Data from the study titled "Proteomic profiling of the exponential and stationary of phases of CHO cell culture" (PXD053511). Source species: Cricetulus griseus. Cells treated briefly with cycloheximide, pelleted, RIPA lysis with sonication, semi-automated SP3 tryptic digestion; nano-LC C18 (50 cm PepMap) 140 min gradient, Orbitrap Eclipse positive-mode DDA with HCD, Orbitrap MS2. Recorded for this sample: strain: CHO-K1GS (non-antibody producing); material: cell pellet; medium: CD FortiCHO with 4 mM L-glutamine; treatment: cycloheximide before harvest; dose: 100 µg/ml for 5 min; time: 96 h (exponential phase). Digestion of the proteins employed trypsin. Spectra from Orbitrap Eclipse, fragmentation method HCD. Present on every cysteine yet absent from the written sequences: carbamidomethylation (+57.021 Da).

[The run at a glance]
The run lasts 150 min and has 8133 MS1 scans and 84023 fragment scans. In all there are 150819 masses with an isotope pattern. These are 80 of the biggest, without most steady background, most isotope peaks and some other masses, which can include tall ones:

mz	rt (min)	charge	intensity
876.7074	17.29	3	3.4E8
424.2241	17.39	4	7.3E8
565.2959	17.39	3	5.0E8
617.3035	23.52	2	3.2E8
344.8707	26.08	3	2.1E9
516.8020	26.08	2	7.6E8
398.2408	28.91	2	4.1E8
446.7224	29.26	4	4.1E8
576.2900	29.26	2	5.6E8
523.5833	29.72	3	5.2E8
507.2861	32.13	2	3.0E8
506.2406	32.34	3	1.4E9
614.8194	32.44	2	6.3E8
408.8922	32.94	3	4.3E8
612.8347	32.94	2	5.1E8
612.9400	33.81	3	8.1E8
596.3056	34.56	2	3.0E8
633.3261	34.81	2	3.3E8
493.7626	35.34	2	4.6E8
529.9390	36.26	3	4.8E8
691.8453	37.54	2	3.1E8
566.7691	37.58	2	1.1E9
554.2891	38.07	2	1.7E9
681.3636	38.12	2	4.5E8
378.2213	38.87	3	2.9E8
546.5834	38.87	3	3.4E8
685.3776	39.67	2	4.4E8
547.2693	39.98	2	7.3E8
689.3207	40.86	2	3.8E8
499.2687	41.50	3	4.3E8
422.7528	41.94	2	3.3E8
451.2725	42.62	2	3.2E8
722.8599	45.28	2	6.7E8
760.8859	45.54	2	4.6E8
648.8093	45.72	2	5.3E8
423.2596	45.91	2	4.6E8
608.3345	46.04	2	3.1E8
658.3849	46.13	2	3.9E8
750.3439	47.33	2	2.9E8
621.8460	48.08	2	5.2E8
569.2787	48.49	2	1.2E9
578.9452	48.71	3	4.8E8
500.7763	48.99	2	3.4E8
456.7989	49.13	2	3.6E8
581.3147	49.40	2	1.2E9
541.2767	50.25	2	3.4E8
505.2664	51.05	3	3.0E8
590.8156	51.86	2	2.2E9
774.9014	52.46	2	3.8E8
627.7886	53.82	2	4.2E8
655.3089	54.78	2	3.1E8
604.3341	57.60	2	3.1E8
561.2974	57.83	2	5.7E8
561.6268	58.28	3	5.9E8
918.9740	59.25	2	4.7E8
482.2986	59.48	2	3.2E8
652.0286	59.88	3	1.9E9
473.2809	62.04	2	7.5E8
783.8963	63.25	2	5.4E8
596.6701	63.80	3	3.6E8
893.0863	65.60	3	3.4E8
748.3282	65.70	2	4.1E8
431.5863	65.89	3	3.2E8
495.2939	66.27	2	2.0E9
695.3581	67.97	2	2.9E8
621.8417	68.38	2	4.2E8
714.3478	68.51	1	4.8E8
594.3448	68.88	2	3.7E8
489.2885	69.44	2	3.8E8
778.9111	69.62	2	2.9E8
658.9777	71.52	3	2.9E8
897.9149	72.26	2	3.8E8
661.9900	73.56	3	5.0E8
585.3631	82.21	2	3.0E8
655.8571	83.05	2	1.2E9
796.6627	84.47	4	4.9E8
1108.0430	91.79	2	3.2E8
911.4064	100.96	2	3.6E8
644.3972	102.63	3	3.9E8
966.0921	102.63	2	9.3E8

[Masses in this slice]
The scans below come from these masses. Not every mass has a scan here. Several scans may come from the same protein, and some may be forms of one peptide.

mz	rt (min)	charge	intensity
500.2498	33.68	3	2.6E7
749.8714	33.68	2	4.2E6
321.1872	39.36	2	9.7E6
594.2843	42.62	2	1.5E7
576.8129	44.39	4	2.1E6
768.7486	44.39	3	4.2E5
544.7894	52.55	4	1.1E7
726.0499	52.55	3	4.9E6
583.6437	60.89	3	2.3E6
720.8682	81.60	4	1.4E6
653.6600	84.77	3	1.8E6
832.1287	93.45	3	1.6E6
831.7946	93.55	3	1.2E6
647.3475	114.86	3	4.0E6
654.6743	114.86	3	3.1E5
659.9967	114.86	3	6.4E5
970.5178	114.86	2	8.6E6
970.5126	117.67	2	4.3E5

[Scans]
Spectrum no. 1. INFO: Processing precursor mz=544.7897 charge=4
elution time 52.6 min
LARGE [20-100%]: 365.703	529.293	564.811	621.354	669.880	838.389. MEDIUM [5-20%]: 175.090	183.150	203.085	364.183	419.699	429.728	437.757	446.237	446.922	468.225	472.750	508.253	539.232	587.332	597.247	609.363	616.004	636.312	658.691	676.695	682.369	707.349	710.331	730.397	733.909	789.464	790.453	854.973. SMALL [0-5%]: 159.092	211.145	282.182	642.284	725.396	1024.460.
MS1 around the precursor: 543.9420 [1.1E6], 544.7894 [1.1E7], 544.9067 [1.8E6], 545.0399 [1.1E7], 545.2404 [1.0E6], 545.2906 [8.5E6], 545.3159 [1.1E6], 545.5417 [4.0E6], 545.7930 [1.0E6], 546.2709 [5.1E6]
Peptide candidates:
* MAAGHELQPLAIVDQRPSSR (0.99)
Protein: Gap junction protein (Gja1, Q80Z93)
What each peak is: 669.880 [y12^2] | 564.811 [y10^2] | 365.703 [y6^2] | 838.389 [b8] | 529.293 [y9^2] | 621.354 [y11^2] | 682.369 [y19^3] | 710.331 [b7] | 446.922 [y12^3] | 472.750 [y8^2] | 658.691 [y18^3] | 175.090 [a2] | 790.453 [y14^2] | 183.150 [internal-PL-28] | 419.699 [b8^2] | 730.397 [y6] | 854.973 [y15^2] | 597.247 [b6] | 203.085 [b2] | 733.909 [y13^2] | 446.237 [y4] | 609.363 [internal-PLAIVD] | 508.253 [internal-HELQ] | 468.225 [b9^2] | 616.004 [y16^3] | 725.396 [y13-17^2] | 211.145 [internal-PL] | 282.182 [internal-PLA]

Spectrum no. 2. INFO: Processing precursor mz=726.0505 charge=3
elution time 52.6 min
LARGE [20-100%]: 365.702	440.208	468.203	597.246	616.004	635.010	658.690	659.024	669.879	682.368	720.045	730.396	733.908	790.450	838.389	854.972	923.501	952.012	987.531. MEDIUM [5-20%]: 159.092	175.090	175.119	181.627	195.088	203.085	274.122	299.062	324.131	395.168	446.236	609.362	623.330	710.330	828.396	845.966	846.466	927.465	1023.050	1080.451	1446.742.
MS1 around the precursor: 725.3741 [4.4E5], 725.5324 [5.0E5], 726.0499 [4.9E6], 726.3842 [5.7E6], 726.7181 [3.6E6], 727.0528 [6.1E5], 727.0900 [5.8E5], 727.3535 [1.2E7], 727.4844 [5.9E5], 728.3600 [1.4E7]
The same neutral mass as scan 1, at another charge and at about the same time. The peaks in common include scan 1's y6, y6^2, y12^2, y13^2, y14^2, y15^2, y18^3 and y19^3.
Peptide candidates:
* MAAGHELQPLAIVDQRPSSR (0.99)
Protein: Gap junction protein (Gja1, Q80Z93)
What each peak is: 365.702 [y6^2] | 854.972 [y15^2] | 790.450 [y14^2] | 669.879 [y12^2] | 659.024 [y18^3 13C] | 658.690 [y18^3] | 733.908 [y13^2] | 597.246 [b6] | 682.368 [y19^3] | 468.203 [b5] | 730.396 [y6] | 635.010 [y17^3] | 838.389 [b8] | 987.531 [y18^2] | 720.045 [precursor-18^3] | 440.208 [a5] | 952.012 [y17^2] | 923.501 [y16^2] | 1446.742 [b14] | 710.330 [b7] | 203.085 [b2] | 175.119 [y1] | 446.236 [y4] | 175.090 [a2] | 274.122 [b3] | 846.466 [y15-17^2] | 845.966 [y15-18^2] | 927.465 [y8-17] | 195.088 [internal-GH] | 324.131 [internal-GHE] | 1023.050 [y19^2] | 828.396 [y7-17] | 609.362 [internal-PLAIVD] | 395.168 [internal-AGHE]

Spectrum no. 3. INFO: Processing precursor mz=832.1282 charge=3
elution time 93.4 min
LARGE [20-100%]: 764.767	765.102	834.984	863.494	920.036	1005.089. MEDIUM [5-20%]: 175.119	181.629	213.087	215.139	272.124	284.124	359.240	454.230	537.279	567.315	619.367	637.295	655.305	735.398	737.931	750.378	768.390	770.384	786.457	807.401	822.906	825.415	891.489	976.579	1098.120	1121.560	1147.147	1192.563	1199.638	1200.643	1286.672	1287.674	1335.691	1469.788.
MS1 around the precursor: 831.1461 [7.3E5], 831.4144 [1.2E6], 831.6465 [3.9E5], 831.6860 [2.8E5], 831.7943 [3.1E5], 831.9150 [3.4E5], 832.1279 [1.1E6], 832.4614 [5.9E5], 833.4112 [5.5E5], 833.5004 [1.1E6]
Peptide candidates:
* GGSPGEGLLGPPPPPRPVPFLDALR isolated at M+1 (0.90)
Protein: Integrator complex subunit 5 (Ints5, G3I063)
What each peak is: 863.494 [y16^2] | 834.984 [y15^2] | 765.102 [y22^3 13C] | 920.036 [y17^2] | 764.767 [y22^3] | 1005.089 [y19^2] | 786.457 [y14^2] | 976.579 [y18^2] | 750.378 [b9-18] | 1098.120 [y21^2] | 359.240 [y3] | 768.390 [b9] | 825.415 [b10] | 175.119 [y1] | 454.230 [internal-PGEGL] | 284.124 [internal-PGE] | 737.931 [y13^2] | 567.315 [internal-PGEGLL] | 637.295 [b8-18] | 655.305 [b8] | 807.401 [b10-18]

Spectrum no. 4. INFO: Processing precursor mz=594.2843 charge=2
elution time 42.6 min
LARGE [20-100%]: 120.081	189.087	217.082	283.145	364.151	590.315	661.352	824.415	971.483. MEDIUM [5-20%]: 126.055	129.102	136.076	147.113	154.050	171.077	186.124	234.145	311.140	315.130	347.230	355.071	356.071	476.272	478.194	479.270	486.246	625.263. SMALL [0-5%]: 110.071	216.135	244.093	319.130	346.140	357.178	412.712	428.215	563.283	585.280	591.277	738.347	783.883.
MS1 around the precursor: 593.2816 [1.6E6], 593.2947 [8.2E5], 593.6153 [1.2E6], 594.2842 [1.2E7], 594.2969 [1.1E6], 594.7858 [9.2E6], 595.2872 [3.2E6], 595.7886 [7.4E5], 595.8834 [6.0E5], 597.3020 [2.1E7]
Peptide candidates:
* SEFYANEISK (0.99)
Protein: Acyl-coenzyme A thioesterase 1 (LOC100772859, A0A8C2LJS3)
What each peak is: 217.082 [b2] | 661.352 [y6] | 971.483 [y8] | 824.415 [y7] | 189.087 [a2] | 120.081 [immonium F] | 283.145 [internal-FY-28] | 590.315 [y5] | 364.151 [b3] | 234.145 [y2] | 136.076 [immonium Y] | 311.140 [internal-FY] | 347.230 [y3] | 315.130 [internal-ANE] | 486.246 [y8^2] | 478.194 [internal-YANE] | 476.272 [y4] | 129.102 [y1-18] | 147.113 [y1] | 428.215 [internal-ANEI] | 244.093 [internal-NE] | 412.712 [y7^2] | 357.178 [internal-NEI] | 346.140 [b3-18] | 585.280 [precursor-18^2] | 216.135 [y2-18]

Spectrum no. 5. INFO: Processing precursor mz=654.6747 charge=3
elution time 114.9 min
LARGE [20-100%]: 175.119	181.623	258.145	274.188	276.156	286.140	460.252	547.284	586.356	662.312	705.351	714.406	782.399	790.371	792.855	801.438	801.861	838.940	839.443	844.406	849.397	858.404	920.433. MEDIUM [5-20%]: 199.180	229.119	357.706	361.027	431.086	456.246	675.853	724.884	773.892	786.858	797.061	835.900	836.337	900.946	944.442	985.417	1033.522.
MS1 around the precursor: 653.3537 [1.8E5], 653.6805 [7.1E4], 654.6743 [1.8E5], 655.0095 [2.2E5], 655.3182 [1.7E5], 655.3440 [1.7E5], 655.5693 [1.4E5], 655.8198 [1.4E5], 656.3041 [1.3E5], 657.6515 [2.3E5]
Peptide candidates:
* DGLLDVVEGLQSPLVEEK plus a sodium ion in place of a proton (+21.982 Da), site not determined (0.40)
Protein: Acyl-coenzyme A thioesterase 1 (LOC100772859, A0A8C2LJS3), if the peptide is right
What each peak is: 839.443 [y15^2 13C] | 782.399 [y14^2] | 838.940 [y15^2] | 286.140 [b3] | 714.406 [y6] | 801.438 [y7] | 258.145 [a3] | 276.156 [y2] | 920.433 [b9] | 724.884 [y13^2] | 357.706 [y6^2] | 773.892 [y14-17^2] | 1033.522 [b10] | 456.246 [y8-18^2]

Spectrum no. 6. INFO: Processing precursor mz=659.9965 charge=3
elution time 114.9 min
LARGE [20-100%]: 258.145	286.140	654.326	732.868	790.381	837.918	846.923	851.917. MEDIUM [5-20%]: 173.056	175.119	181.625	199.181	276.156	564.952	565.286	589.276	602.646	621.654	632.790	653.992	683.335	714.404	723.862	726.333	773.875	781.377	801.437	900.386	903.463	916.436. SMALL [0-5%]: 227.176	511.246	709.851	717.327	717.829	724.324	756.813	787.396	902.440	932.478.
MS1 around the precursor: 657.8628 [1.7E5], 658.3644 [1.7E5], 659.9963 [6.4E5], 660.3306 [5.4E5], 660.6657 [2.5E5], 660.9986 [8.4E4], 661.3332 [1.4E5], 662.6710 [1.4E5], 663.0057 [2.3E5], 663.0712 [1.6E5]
Peptide candidates:
* DGLLDVVEGLQSPLVEEK with a calcium ion in place of two protons (+37.947 Da) (unlocalised) (0.40)
Protein: Acyl-coenzyme A thioesterase 1 (LOC100772859, A0A8C2LJS3), if the peptide is right
What each peak is: 846.923 [y15^2] | 790.381 [y14^2] | 286.140 [b3] | 258.145 [a3] | 732.868 [y13^2] | 837.918 [y15-18^2] | 654.326 [precursor-17^3] | 781.377 [y14-18^2] | 276.156 [y2] | 653.992 [precursor-18^3] | 903.463 [y16^2] | 621.654 [y17^3] | 714.404 [y6] | 683.335 [y12^2] | 801.437 [y7] | 173.056 [b2] | 565.286 [y15^3 13C] | 602.646 [y16^3] | 564.952 [y15^3] | 199.181 [internal-LL-28] | 723.862 [y13-18^2] | 227.176 [internal-LL]

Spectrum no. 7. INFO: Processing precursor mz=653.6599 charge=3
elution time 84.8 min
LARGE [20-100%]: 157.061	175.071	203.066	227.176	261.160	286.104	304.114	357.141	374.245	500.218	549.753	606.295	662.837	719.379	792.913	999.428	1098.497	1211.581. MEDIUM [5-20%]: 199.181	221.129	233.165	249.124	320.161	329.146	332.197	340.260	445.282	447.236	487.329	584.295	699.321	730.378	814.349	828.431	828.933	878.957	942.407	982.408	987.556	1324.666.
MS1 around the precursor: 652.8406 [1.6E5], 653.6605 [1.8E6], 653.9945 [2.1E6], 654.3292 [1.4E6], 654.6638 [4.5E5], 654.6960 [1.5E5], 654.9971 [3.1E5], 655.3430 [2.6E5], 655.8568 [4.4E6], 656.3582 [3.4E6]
Peptide candidates:
* SDTAFLLLVGQDDHNWK (0.99)
Protein: Acyl-coenzyme A thioesterase 1 (LOC100772859, A0A8C2LJS3)
What each peak is: 999.428 [y8] | 1098.497 [y9] | 203.066 [b2] | 286.104 [b3-18] | 662.837 [y11^2] | 1211.581 [y10] | 792.913 [y13^2] | 606.295 [y10^2] | 227.176 [internal-LL] | 261.160 [internal-FL] | 719.379 [y12^2] | 357.141 [b4-18] | 304.114 [b3] | 549.753 [y9^2] | 500.218 [y8^2] | 175.071 [a2] | 374.245 [internal-FLL] | 814.349 [y6] | 199.181 [internal-LL-28] | 320.161 [internal-TAF] | 1324.666 [y11] | 584.295 [y4] | 828.933 [y14^2 13C] | 332.197 [internal-AFL] | 233.165 [internal-FL-28] | 878.957 [y15^2] | 982.408 [y8-17] | 828.431 [y14^2] | 447.236 [y3] | 730.378 [b7-18] | 340.260 [internal-LLL] | 942.407 [y7] | 445.282 [internal-AFLL] | 699.321 [y5] | 487.329 [internal-FLLL]

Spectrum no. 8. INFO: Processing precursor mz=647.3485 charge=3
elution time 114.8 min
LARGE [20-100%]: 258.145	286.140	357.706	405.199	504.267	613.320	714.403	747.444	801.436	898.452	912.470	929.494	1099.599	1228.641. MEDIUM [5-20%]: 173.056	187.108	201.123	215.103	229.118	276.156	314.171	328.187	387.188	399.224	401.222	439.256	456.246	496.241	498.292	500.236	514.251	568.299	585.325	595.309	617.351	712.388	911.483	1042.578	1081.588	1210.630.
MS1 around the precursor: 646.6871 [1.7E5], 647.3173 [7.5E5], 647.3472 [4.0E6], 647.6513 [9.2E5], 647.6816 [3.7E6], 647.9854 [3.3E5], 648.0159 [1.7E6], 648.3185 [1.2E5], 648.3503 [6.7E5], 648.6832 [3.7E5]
Peptide candidates:
* DGLLDVVEGLQSPLVEEK (0.99)
Protein: Acyl-coenzyme A thioesterase 1 (LOC100772859, A0A8C2LJS3)
What each peak is: 801.436 [y7] | 714.403 [y6] | 286.140 [b3] | 929.494 [y8] | 912.470 [y8-17] | 1099.599 [y10] | 613.320 [b6] | 258.145 [a3] | 898.452 [b9] | 405.199 [y3] | 1228.641 [y11] | 357.706 [y6^2] | 504.267 [y4] | 514.251 [b5] | 387.188 [y3-18] | 399.224 [b4] | 229.118 [internal-LD] | 328.187 [internal-LDV] | 456.246 [y8-18^2] | 496.241 [b5-18] | 276.156 [y2] | 911.483 [y8-18] | 215.103 [internal-DV] | 712.388 [b7] | 617.351 [y5] | 585.325 [a6] | 568.299 [internal-PLVEE] | 595.309 [b6-18] | 401.222 [y7^2] | 314.171 [internal-DVV] | 187.108 [internal-DV-28] | 173.056 [b2] | 1210.630 [y11-18] | 1081.588 [y10-18] | 439.256 [internal-PLVE] | 1042.578 [y9] | 201.123 [internal-LD-28]

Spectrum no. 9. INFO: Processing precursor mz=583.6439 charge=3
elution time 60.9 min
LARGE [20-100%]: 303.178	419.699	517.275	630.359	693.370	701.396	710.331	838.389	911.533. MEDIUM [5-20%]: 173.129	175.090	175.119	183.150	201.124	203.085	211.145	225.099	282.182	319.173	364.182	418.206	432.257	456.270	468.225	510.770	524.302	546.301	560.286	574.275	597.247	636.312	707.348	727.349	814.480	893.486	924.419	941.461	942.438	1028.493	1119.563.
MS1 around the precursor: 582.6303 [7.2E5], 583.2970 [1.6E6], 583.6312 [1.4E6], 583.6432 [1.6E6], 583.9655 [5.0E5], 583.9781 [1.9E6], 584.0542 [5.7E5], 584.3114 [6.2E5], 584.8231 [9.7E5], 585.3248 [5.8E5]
Relative to scan 2, this peptide measures about 427.22 Da lighter. Recurring here: scan 2's b2, b6, b7, b8 and y1. Moved by the same mass, divided by the ion's charge: that scan's y6 to 303.178 (y2 here), y12^2 to 456.270 (y8^2 here).
Peptide candidates:
* MAAGHELQPLAIVDQR (0.99)
Protein: Gap junction protein (Gja1, Q80Z93)
What each peak is: 701.396 [y6] | 838.389 [b8] | 303.178 [y2] | 630.359 [y5] | 911.533 [y8] | 517.275 [y4] | 419.699 [b8^2] | 710.331 [b7] | 183.150 [internal-PL-28] | 468.225 [b9^2] | 456.270 [y8^2] | 814.480 [y7] | 418.206 [y3] | 175.119 [y1] | 597.247 [b6] | 211.145 [internal-PL] | 1119.563 [b11] | 282.182 [internal-PLA] | 560.286 [b11^2] | 175.090 [a2] | 203.085 [b2]

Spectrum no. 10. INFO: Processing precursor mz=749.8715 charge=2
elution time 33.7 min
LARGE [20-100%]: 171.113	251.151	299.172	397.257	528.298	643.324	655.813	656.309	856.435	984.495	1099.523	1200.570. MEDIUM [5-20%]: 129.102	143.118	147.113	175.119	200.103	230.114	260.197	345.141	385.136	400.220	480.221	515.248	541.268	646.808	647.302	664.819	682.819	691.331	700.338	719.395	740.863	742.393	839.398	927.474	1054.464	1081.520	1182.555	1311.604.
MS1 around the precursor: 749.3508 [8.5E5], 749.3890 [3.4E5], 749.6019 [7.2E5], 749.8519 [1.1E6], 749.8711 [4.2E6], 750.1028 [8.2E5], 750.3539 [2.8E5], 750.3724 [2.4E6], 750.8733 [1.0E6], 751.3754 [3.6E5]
Peptide candidates:
* VAQTDGANVDMHLK (0.99)
Protein: Gap junction protein (Gja1, Q80Z93)
What each peak is: 1200.570 [y11] | 984.495 [y9] | 1099.523 [y10] | 656.309 [y12-17^2] | 655.813 [y12-18^2] | 856.435 [y7] | 643.324 [y5] | 299.172 [b3] | 528.298 [y4] | 171.113 [b2] | 251.151 [internal-HL] | 397.257 [y3] | 260.197 [y2] | 143.118 [a2] | 700.338 [y13^2] | 742.393 [y6] | 927.474 [y8] | 200.103 [internal-AQ] | 740.863 [precursor-18^2] | 129.102 [y1-18] | 664.819 [y12^2] | 147.113 [y1] | 1311.604 [y12-17] | 400.220 [b4] | 230.114 [internal-QT] | 839.398 [b9-17] | 691.331 [y13-18^2] | 1081.520 [y10-18] | 515.248 [b5] | 1182.555 [y11-18] | 345.141 [internal-QTD]

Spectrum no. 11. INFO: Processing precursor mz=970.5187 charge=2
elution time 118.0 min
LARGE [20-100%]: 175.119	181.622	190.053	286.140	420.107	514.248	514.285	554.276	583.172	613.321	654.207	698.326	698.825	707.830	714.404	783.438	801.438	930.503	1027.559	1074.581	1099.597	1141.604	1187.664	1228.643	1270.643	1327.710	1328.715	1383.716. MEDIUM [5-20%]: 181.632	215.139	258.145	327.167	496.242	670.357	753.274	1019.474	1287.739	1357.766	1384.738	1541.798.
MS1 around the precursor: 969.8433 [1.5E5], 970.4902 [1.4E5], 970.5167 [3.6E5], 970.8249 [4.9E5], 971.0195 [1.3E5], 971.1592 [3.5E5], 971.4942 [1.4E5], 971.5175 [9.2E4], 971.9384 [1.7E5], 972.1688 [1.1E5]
The same neutral mass as scan 8, at another charge, but 3 min later. The peaks in common include scan 8's b3, b5, b6, y6, y7, y10 and y11.
Peptide candidates:
* DGLLDVVEGLQSPLVEEK (0.90)
Protein: Acyl-coenzyme A thioesterase 1 (LOC100772859, A0A8C2LJS3)
What each peak is: 1228.643 [y11] | 286.140 [b3] | 1328.715 [y12 13C] | 1327.710 [y12] | 1099.597 [y10] | 613.321 [b6] | 801.438 [y7] | 714.404 [y6] | 514.248 [b5] | 258.145 [a3] | 496.242 [b5-18] | 1541.798 [y14]

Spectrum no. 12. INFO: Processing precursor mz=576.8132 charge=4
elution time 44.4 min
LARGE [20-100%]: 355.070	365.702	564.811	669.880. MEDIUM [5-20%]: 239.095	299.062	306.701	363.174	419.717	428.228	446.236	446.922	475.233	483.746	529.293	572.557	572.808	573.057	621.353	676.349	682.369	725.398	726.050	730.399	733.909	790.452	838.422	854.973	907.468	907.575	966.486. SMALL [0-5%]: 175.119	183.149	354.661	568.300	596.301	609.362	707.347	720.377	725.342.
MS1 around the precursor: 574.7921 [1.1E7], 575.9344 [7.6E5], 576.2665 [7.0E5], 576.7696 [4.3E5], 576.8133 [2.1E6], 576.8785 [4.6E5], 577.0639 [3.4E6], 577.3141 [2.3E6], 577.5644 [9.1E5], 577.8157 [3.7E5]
Against scan 1, the neutral mass is about 128.09 Da heavier. Recurring here: that scan's y10^2, y11^2, y12^2, y12^3, y13^2, y14^2, y15^2 and y19^3. Shifted by that mass, divided by the ion's charge: scan 1's b6 to 725.342 (b7 here), b7 to 838.422 (b8 here), b8 to 966.486 (b9 here), b8^2 to 483.746 (b9^2 here).
Peptide candidates:
* KMAAGHELQPLAIVDQRPSSR (0.99)
Protein: Gap junction protein (Gja1, Q80Z93)
What each peak is: 669.880 [y12^2] | 365.702 [y6^2] | 564.811 [y10^2] | 483.746 [b9^2] | 726.050 [y20^3] | 363.174 [b7^2] | 621.353 [y11^2] | 682.369 [y19^3] | 790.452 [y14^2] | 733.909 [y13^2] | 446.922 [y12^3] | 419.717 [b8^2] | 838.422 [b8] | 966.486 [b9] | 730.399 [y6] | 572.808 [precursor-17^4 13C] | 529.293 [y9^2] | 854.973 [y15^2] | 725.398 [y13-17^2] | 573.057 [precursor-17^4 13C2] | 475.233 [b9-17^2] | 446.236 [y4] | 572.557 [precursor-17^4] | 428.228 [y4-18] | 354.661 [b7-17^2] | 596.301 [b6] | 725.342 [b7] | 568.300 [b16^3] | 609.362 [internal-PLAIVD] | 175.119 [y1]

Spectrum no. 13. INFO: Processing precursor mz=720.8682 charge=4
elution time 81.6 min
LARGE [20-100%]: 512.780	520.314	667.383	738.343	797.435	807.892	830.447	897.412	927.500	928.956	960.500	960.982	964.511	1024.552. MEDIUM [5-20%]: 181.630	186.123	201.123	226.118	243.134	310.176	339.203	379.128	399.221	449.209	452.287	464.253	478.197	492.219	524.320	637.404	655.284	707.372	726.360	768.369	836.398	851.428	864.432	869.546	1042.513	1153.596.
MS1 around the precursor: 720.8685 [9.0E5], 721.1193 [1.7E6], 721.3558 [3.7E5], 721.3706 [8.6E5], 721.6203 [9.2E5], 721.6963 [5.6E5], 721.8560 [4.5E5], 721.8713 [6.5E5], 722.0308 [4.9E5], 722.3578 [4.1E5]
Peptide candidates:
* GKPQIICYPEAGHYIEPPYFPLYK (0.99)
Protein: Acyl-coenzyme A thioesterase 1 (LOC100772859, A0A8C2LJS3)
What each peak is: 512.780 [y8^2] | 960.982 [y16^2] | 928.956 [b16^2] | 1024.552 [y8] | 927.500 [y7] | 520.314 [y4] | 797.435 [b7] | 960.500 [b8] | 830.447 [y6] | 667.383 [y5] | 807.892 [b14^2] | 464.253 [y7^2] | 637.404 [b6] | 655.284 [internal-PEAGHY] | 524.320 [b5] | 339.203 [internal-PQI] | 310.176 [y2] | 186.123 [b2] | 864.432 [b15^2] | 492.219 [internal-PEAGH] | 226.118 [internal-PQ] | 452.287 [internal-PQII] | 1153.596 [y9] | 726.360 [b13^2] | 243.134 [internal-IE] | 1042.513 [y17^2] | 399.221 [b7^2]

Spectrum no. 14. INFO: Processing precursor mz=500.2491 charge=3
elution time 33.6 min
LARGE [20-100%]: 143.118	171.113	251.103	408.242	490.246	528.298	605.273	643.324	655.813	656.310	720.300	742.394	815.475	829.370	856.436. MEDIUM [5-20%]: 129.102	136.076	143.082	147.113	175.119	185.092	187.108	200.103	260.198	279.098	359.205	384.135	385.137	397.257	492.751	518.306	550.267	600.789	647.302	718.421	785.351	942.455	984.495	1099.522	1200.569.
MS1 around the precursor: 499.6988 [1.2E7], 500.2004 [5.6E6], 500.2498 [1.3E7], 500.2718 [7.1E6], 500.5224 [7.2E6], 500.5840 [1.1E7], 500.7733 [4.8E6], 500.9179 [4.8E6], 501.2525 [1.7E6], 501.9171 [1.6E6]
The same neutral mass as scan 10, in a different charge state and at about the same time. Recurring here: scan 10's y3, y4, y5, y6, y7, y9, y10 and y11.
Peptide candidates:
* VAQTDGANVDMHLK (0.99)
Protein: Gap junction protein (Gja1, Q80Z93)
What each peak is: 643.324 [y5] | 143.118 [a2] | 856.436 [y7] | 656.310 [y12-17^2] | 655.813 [y12-18^2] | 171.113 [b2] | 742.394 [y6] | 528.298 [y4] | 984.495 [y9] | 1200.569 [y11] | 1099.522 [y10] | 200.103 [internal-AQ] | 260.198 [y2] | 600.789 [y11^2] | 397.257 [y3] | 147.113 [y1] | 492.751 [y9^2] | 550.267 [y10^2] | 129.102 [y1-18] | 384.135 [internal-DMH]
Another precursor seems to contribute: DYDDMSPR, 2+, precursor 499.70. Ions: 175.119 [y1] | 279.098 [b2] | 359.205 [y3] | 490.246 [y4] | 605.273 [y5] | 720.300 [y6]

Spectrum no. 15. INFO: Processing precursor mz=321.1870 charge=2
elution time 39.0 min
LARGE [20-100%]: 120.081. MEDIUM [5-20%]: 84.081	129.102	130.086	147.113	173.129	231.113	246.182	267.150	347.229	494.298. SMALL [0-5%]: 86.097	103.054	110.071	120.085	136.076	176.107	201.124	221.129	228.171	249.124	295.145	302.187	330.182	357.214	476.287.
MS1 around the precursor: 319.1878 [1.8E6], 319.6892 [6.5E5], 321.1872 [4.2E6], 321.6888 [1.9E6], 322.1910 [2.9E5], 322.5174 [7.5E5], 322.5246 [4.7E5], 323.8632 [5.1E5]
Peptide candidates: not identified

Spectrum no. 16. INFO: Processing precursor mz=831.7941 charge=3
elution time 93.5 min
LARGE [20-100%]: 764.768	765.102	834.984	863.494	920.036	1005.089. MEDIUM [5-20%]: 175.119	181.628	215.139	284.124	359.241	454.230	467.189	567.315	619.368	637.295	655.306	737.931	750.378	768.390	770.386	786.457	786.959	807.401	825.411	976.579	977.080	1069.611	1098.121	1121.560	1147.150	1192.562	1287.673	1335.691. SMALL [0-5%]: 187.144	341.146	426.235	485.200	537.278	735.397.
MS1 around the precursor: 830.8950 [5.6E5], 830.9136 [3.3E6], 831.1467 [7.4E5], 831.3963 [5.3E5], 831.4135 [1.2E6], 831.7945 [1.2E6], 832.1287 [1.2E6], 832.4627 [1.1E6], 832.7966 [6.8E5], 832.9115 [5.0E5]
Peptide candidates:
* GGSPGEGLLGPPPPPRPVPFLDALR (0.90)
Protein: Integrator complex subunit 5 (Ints5, G3I063)
What each peak is: 863.494 [y16^2] | 834.984 [y15^2] | 765.102 [y22^3 13C] | 920.036 [y17^2] | 764.768 [y22^3] | 1005.089 [y19^2] | 977.080 [y18^2 13C] | 786.959 [y14^2 13C] | 768.390 [b9] | 786.457 [y14^2] | 637.295 [b8-18] | 976.579 [y18^2] | 284.124 [internal-PGE] | 655.306 [b8] | 825.411 [b10] | 750.378 [b9-18] | 1098.121 [y21^2] | 359.241 [y3] | 807.401 [b10-18] | 454.230 [internal-PGEGL] | 175.119 [y1] | 737.931 [y13^2] | 567.315 [internal-PGEGLL] | 1069.611 [y20^2] | 467.189 [b6-18] | 341.146 [internal-PGEG] | 485.200 [b6]

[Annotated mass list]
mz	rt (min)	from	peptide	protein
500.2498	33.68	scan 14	VAQTDGANVDMHLK	Gja1
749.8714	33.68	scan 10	VAQTDGANVDMHLK	Gja1
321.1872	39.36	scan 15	unassigned	-
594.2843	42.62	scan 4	SEFYANEISK	Acyl-coenzyme A thioesterase 1 (A0A8C2LJS3)
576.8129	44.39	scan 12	KMAAGHELQPLAIVDQRPSSR	Gja1
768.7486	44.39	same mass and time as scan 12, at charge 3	KMAAGHELQPLAIVDQRPSSR	Gja1
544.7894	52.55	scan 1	MAAGHELQPLAIVDQRPSSR	Gja1
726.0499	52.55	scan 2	MAAGHELQPLAIVDQRPSSR	Gja1
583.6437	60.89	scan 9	MAAGHELQPLAIVDQR	Gja1
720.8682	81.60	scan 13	GKPQIICYPEAGHYIEPPYFPLYK	Acyl-coenzyme A thioesterase 1 (A0A8C2LJS3)
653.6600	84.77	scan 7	SDTAFLLLVGQDDHNWK	Acyl-coenzyme A thioesterase 1 (A0A8C2LJS3)
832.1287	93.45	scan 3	GGSPGEGLLGPPPPPRPVPFLDALR isolated at M+1	Ints5
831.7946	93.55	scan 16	GGSPGEGLLGPPPPPRPVPFLDALR	Ints5
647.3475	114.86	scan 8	DGLLDVVEGLQSPLVEEK	Acyl-coenzyme A thioesterase 1 (A0A8C2LJS3)
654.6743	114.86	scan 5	DGLLDVVEGLQSPLVEEK with a sodium ion in place of a proton (+21.982 Da); the site is not settled (only a guess)	Acyl-coenzyme A thioesterase 1 (A0A8C2LJS3), if the peptide is right
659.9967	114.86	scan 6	DGLLDVVEGLQSPLVEEK with a calcium ion in place of two protons (+37.947 Da); the site is not settled (only a guess)	Acyl-coenzyme A thioesterase 1 (A0A8C2LJS3), if the peptide is right
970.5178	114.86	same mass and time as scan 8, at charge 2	DGLLDVVEGLQSPLVEEK	Acyl-coenzyme A thioesterase 1 (A0A8C2LJS3)
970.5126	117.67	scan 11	DGLLDVVEGLQSPLVEEK	Acyl-coenzyme A thioesterase 1 (A0A8C2LJS3)

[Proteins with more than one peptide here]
- Scans 1, 2, 9, 10, 12 and 14: 4 peptides of Gap junction protein (Gja1, Q80Z93). These scans cover residues 115-128 and 346-366 of its 382 residues.
- Scans 4, 7, 8, 11 and 13: 4 peptides of Acyl-coenzyme A thioesterase 1 (LOC100772859, A0A8C2LJS3). These scans cover residues 330-347, 355-381 and 389-412 of its 455 residues. Scans 5 and 6 may belong here too.